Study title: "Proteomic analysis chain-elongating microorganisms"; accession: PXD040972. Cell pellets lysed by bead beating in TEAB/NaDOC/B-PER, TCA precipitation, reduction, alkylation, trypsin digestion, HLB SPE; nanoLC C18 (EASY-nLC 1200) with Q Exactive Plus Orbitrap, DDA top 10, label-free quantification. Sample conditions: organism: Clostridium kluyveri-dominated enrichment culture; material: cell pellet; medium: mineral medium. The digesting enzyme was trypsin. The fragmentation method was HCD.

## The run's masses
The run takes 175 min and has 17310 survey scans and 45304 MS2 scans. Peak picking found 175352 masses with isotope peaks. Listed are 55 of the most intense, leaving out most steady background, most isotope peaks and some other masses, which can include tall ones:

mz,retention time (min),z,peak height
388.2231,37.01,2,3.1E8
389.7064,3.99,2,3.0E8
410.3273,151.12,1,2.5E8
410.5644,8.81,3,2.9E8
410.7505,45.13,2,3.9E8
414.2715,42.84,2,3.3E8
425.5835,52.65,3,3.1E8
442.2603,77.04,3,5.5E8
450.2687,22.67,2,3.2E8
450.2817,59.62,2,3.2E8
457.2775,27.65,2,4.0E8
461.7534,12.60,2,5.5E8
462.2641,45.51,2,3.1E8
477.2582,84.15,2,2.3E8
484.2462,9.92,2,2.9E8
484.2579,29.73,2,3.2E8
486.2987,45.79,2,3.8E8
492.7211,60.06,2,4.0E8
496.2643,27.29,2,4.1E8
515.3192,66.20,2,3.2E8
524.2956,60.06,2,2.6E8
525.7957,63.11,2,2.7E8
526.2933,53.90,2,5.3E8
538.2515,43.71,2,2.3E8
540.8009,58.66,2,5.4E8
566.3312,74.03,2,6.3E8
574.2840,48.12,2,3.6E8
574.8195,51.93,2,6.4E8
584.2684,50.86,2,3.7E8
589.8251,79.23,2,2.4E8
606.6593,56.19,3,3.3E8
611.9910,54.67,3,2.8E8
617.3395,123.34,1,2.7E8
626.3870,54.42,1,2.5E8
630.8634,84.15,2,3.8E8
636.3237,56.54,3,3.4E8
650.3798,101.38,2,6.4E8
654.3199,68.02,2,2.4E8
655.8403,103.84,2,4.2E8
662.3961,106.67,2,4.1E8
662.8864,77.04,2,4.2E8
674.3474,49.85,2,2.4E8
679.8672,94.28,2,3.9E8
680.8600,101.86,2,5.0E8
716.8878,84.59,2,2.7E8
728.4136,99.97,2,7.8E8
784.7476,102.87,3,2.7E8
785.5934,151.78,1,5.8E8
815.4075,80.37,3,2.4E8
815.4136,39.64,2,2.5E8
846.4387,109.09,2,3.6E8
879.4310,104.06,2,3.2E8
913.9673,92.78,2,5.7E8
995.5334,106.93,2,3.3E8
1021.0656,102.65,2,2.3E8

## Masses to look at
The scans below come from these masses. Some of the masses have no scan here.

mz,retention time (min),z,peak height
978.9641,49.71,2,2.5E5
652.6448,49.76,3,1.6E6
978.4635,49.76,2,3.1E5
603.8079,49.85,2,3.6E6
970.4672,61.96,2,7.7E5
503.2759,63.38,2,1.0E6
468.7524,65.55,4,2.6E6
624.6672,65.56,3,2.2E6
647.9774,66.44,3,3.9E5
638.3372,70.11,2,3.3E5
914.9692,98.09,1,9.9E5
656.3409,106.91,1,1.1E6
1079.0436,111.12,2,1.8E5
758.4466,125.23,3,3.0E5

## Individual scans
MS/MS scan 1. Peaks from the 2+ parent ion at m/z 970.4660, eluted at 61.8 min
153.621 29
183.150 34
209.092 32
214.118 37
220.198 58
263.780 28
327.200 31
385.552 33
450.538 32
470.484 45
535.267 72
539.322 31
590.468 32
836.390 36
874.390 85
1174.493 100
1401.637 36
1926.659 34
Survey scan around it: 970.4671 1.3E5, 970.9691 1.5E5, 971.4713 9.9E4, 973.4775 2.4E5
Ion assignments:
m/z 535.267: y5
m/z 539.322: b6
m/z 874.390: y8
m/z 1174.493: y11
m/z 1401.637: y13
Possible sequences: {"ALSGPININADHSDTMGAR": "toss-up, 60%"}

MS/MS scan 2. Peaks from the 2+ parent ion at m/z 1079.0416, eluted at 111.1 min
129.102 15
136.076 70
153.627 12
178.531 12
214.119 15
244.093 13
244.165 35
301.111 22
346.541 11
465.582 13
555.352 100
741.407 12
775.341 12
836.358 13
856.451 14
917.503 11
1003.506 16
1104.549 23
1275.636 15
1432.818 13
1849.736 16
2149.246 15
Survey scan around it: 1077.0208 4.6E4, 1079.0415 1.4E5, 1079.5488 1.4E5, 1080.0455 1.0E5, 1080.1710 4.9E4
Ion assignments:
m/z 129.102: y1-H2O
m/z 136.076: immonium Y
m/z 214.119: b2
m/z 244.093: int(NE)
m/z 244.165: y2
m/z 555.352: y5
m/z 741.407: y7
m/z 856.451: y8
m/z 1003.506: y9
m/z 1104.549: y10
Possible sequences: {"VNEGYYTLITFN[Deamidated]ADPTLPK": "very likely, 90%"}

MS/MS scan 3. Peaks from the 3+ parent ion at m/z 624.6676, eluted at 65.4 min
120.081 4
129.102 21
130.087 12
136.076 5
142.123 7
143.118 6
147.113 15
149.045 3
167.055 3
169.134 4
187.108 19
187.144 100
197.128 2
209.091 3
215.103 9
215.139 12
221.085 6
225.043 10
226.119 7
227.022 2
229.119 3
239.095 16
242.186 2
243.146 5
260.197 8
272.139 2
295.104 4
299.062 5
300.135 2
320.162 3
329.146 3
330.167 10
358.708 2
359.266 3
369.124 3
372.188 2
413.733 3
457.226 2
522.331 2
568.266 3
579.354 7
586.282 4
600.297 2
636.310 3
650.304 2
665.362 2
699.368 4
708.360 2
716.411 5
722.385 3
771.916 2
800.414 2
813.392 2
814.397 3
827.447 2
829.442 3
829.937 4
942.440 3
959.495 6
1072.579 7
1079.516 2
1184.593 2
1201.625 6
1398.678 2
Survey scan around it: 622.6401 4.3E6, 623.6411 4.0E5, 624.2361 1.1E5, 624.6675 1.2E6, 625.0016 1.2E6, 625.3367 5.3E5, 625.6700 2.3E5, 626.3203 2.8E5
Ion assignments:
m/z 129.102: y1-H2O
m/z 130.087: y1-NH3
m/z 136.076: immonium Y
m/z 147.113: y1
m/z 187.108: int(DV-CO)
m/z 187.144: a2
m/z 197.128: b2-H2O
m/z 215.103: int(DV)
m/z 215.139: b2
m/z 229.119: int(ID)
m/z 242.186: y2-H2O
m/z 243.146: int(NK)
m/z 260.197: y2
m/z 320.162: int(GYV)
m/z 329.146: int(DVN)
m/z 330.167: b3
m/z 358.708: y6²⁺
m/z 359.266: y3
m/z 372.188: int(NKE)
m/z 522.331: y4
m/z 579.354: y5
m/z 665.362: y11²⁺
m/z 716.411: y6
m/z 722.385: y12²⁺
m/z 771.916: y13²⁺
m/z 800.414: b7
m/z 827.447: y7-NH3
m/z 959.495: y8
m/z 1072.579: y9
m/z 1184.593: y10-NH3
m/z 1201.625: y10
Possible sequences: {"TIDVNKEIDQHGYVIK": "near certain, 99%"}

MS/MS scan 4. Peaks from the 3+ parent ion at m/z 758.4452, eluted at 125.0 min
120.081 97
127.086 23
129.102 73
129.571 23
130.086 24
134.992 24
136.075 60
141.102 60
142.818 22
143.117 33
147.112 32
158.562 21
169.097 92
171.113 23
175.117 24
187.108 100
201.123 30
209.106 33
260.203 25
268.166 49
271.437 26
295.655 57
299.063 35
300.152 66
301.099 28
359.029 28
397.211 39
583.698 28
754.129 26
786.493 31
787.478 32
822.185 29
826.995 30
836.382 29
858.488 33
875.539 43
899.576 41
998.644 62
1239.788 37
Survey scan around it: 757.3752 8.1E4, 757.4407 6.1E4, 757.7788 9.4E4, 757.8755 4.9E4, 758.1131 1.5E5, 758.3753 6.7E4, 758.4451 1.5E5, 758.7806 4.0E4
Ion assignments: -
Possible sequences: none found

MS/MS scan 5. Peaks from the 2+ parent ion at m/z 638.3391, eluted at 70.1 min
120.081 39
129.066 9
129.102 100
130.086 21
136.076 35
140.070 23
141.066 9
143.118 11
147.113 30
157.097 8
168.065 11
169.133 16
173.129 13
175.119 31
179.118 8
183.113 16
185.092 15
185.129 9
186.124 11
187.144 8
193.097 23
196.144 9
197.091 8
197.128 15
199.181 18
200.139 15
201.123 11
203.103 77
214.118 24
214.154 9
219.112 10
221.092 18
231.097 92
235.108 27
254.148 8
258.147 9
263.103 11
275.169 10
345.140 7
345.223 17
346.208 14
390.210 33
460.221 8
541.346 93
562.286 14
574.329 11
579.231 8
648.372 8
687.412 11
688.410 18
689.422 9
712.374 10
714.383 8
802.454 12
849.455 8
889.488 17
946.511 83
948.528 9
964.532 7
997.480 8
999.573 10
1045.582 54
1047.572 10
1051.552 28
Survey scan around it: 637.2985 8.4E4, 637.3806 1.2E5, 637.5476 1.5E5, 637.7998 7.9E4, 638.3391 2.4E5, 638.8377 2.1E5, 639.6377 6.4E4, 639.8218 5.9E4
Ion assignments:
m/z 120.081: immonium F
m/z 175.119: y1
m/z 203.103: a2
m/z 231.097: b2
m/z 254.148: int(PVG)
m/z 345.223: y3
m/z 541.346: y5
m/z 688.410: y6
m/z 802.454: y7
m/z 889.488: y8
m/z 946.511: y9
m/z 1045.582: y10
Possible sequences: {"TEVGSNFPVGLR": "near certain, 99%"}

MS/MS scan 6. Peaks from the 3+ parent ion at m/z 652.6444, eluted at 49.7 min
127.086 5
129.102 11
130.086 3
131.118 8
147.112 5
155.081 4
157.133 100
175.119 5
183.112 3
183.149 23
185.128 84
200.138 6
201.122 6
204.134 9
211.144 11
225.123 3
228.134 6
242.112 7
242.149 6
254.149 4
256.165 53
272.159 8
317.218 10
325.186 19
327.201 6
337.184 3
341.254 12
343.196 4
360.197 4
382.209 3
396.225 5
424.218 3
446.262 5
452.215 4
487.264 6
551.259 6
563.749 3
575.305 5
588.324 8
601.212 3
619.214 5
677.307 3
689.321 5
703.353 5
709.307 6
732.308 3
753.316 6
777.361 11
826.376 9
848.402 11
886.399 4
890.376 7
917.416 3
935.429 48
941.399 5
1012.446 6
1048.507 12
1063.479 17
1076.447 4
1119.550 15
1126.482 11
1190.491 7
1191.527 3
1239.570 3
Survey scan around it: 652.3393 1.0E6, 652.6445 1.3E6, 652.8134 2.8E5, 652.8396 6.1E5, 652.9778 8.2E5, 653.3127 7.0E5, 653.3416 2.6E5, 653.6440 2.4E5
Ion assignments:
m/z 157.133: a2
m/z 175.119: y1
m/z 185.128: b2
m/z 242.112: int(SGP)
m/z 254.149: b3-H2O
m/z 272.159: b3
m/z 325.186: int(PIN)
m/z 382.209: int(GPIN)
m/z 487.264: y5-CH4SO
m/z 551.259: y5
m/z 677.307: y13-CH4SO²⁺
m/z 689.321: y7-CH4SO
m/z 709.307: y13²⁺
m/z 753.316: y7
m/z 826.376: y8-CH4SO
m/z 886.399: y17²⁺
m/z 890.376: y8
m/z 941.399: y9-CH4SO
m/z 1012.446: y10-CH4SO
m/z 1076.447: y10
m/z 1126.482: y11-CH4SO
m/z 1190.491: y11
m/z 1239.570: y12-CH4SO
Possible sequences: {"ALSGPININADHSDTM[Oxidation]GAR": "near certain, 99%"}
Apparently also in the isolation window: IAAISASDEEIGK, 2+, precursor 652.34. Ions: y1 147.112, y2 204.134, b3 256.165, y3 317.218, y4 446.262, y5 575.305, y7 777.361, y8 848.402, y9 935.429, y10 1048.507, y11 1119.550

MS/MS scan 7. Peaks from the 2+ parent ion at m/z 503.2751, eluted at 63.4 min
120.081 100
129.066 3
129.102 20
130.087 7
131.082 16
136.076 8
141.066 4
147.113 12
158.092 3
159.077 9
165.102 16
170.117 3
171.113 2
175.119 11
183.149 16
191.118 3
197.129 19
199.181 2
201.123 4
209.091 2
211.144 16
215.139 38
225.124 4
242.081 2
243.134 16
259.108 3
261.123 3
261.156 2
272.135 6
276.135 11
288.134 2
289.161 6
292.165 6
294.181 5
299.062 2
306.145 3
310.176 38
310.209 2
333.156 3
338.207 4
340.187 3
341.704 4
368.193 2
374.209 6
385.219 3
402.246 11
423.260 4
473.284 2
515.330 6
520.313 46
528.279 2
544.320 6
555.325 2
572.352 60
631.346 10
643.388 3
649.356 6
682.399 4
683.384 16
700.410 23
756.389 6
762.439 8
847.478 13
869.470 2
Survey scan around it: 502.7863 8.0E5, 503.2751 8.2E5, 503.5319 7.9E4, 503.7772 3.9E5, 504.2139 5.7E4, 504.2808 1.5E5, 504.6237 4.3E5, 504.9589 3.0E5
Ion assignments:
m/z 120.081: immonium F
m/z 131.082: a2
m/z 141.066: b2-H2O
m/z 158.092: y1-NH3
m/z 159.077: b2
m/z 171.113: int(GL)
m/z 175.119: y1
m/z 272.135: y2-NH3
m/z 276.135: int(FQ)
m/z 288.134: b3-H2O
m/z 289.161: y2
m/z 306.145: b3
m/z 333.156: int(FQG)
m/z 385.219: y3-NH3
m/z 402.246: y3
m/z 515.330: y4
m/z 555.325: y5-NH3
m/z 572.352: y5
m/z 683.384: y6-NH3
m/z 700.410: y6
m/z 847.478: y7
Possible sequences: {"SAFQGLLNR": "near certain, 99%"}

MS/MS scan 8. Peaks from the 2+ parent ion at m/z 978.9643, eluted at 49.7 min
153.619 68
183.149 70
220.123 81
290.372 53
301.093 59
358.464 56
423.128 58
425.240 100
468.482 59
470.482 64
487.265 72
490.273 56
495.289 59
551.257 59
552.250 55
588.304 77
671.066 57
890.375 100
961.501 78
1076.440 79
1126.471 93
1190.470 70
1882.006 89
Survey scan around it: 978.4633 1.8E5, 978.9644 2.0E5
Ion assignments:
m/z 487.265: y5-CH4SO
m/z 551.257: y5
m/z 890.375: y8
m/z 1076.440: y10
m/z 1190.470: y11
Possible sequences: {"ALSGPININADHSDTM[Oxidation]GAR via the M+1 peak": "toss-up, 60%"}

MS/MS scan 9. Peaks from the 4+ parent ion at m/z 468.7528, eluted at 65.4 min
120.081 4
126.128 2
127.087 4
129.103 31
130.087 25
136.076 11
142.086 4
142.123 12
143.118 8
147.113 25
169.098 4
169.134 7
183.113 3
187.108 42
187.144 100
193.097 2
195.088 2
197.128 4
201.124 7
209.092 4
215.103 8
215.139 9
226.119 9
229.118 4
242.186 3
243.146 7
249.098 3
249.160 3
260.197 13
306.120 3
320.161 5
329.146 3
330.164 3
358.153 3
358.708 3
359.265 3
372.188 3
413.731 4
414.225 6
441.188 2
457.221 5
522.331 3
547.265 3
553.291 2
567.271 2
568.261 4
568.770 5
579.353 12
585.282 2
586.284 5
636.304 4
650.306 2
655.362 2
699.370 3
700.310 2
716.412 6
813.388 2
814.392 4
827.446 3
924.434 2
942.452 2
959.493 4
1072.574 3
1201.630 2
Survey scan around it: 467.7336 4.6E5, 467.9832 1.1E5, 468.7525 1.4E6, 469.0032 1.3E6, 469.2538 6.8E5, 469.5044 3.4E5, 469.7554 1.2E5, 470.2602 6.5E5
Same neutral mass as scan 3, in a different charge state and at about the same time. The peaks in common include scan 3's y3, y4, y5, y6, y6²⁺, y8, y9 and y10.
Ion assignments:
m/z 129.103: y1-H2O
m/z 130.087: y1-NH3
m/z 136.076: immonium Y
m/z 147.113: y1
m/z 187.108: int(DV-CO)
m/z 187.144: a2
m/z 195.088: int(HG)
m/z 197.128: b2-H2O
m/z 201.124: int(ID-CO)
m/z 215.103: int(DV)
m/z 215.139: b2
m/z 229.118: int(ID)
m/z 242.186: y2-H2O
m/z 243.146: int(NK)
m/z 260.197: y2
m/z 320.161: int(GYV)
m/z 329.146: int(DVN)
m/z 330.164: b3
m/z 358.153: int(HGY)
m/z 358.708: y6²⁺
m/z 359.265: y3
m/z 372.188: int(NKE)
m/z 414.225: y7-NH3²⁺
m/z 457.221: int(HGYV)
m/z 522.331: y4
m/z 553.291: y14³⁺
m/z 579.353: y5
m/z 716.412: y6
m/z 827.446: y7-NH3
m/z 959.493: y8
m/z 1072.574: y9
m/z 1201.630: y10
Possible sequences: {"TIDVNKEIDQHGYVIK": "near certain, 99%"}

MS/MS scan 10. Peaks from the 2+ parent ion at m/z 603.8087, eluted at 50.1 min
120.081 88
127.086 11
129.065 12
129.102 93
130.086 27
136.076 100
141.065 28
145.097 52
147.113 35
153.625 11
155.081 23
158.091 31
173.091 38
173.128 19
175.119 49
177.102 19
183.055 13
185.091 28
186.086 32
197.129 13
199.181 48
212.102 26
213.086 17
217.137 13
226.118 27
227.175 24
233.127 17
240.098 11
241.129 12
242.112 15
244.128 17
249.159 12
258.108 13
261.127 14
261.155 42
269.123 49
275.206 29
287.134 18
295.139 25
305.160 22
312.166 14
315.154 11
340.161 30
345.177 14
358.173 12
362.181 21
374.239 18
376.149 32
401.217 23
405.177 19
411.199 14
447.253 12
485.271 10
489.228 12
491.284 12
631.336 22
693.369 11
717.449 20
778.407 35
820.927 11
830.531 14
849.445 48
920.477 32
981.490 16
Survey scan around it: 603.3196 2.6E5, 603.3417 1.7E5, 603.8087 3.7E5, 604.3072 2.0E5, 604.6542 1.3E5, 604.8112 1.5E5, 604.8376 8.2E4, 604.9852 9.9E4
Ion assignments:
m/z 120.081: immonium F
m/z 129.102: y1-H2O
m/z 130.086: y1-NH3
m/z 147.113: y1
m/z 158.091: a3
m/z 186.086: b3
m/z 244.128: y2-NH3
m/z 261.155: y2
m/z 269.123: b4-H2O
m/z 287.134: b4
m/z 340.161: b5-H2O
m/z 358.173: b5
m/z 374.239: y3
m/z 405.177: int(FEQ)
m/z 411.199: b6-H2O
m/z 485.271: y4-NH3
m/z 631.336: y5
m/z 778.407: y6
m/z 849.445: y7
m/z 920.477: y8
Possible sequences: {"GGATAAFEQLNK": "near certain, 99%"}

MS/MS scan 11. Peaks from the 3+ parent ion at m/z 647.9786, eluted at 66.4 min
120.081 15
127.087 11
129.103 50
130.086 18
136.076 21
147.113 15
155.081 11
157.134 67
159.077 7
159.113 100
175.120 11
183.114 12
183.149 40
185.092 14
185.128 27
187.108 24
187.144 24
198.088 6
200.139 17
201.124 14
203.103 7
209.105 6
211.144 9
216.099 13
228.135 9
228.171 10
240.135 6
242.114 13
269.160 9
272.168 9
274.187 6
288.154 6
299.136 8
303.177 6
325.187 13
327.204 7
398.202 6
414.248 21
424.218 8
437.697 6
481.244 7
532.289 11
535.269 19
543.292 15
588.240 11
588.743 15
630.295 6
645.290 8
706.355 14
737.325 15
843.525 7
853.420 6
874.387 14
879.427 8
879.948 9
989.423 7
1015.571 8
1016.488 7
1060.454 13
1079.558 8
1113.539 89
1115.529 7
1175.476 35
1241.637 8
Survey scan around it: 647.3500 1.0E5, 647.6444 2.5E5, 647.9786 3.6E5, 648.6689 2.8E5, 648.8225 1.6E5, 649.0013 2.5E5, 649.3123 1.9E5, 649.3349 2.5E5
Ion assignments:
m/z 157.134: a2
m/z 175.120: y1
m/z 185.128: b2
m/z 242.114: int(SGP)
m/z 303.177: y3
m/z 325.187: int(PIN)
m/z 437.697: y8²⁺
m/z 535.269: y5
m/z 588.240: y11²⁺
m/z 588.743: y11²⁺ isotope
m/z 737.325: y7
m/z 874.387: y8
m/z 989.423: y9
m/z 1060.454: y10
m/z 1175.476: y11
Possible sequences: {"ALSGPININ[Deamidated]ADHSDTMGAR via the M+1 peak": "very likely, 90%"}

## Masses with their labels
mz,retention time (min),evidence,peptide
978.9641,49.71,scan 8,ALSGPININADHSDTM[Oxidation]GAR via the M+1 peak (uncertain)
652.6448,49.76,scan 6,ALSGPININADHSDTM[Oxidation]GAR
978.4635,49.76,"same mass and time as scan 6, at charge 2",ALSGPININADHSDTM[Oxidation]GAR
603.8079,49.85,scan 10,GGATAAFEQLNK
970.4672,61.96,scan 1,ALSGPININADHSDTMGAR (uncertain)
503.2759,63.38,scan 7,SAFQGLLNR
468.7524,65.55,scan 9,TIDVNKEIDQHGYVIK
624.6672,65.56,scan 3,TIDVNKEIDQHGYVIK
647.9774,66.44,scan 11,ALSGPININ[Deamidated]ADHSDTMGAR via the M+1 peak
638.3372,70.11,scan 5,TEVGSNFPVGLR
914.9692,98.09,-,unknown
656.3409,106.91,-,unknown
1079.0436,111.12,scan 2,VNEGYYTLITFN[Deamidated]ADPTLPK
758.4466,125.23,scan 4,unknown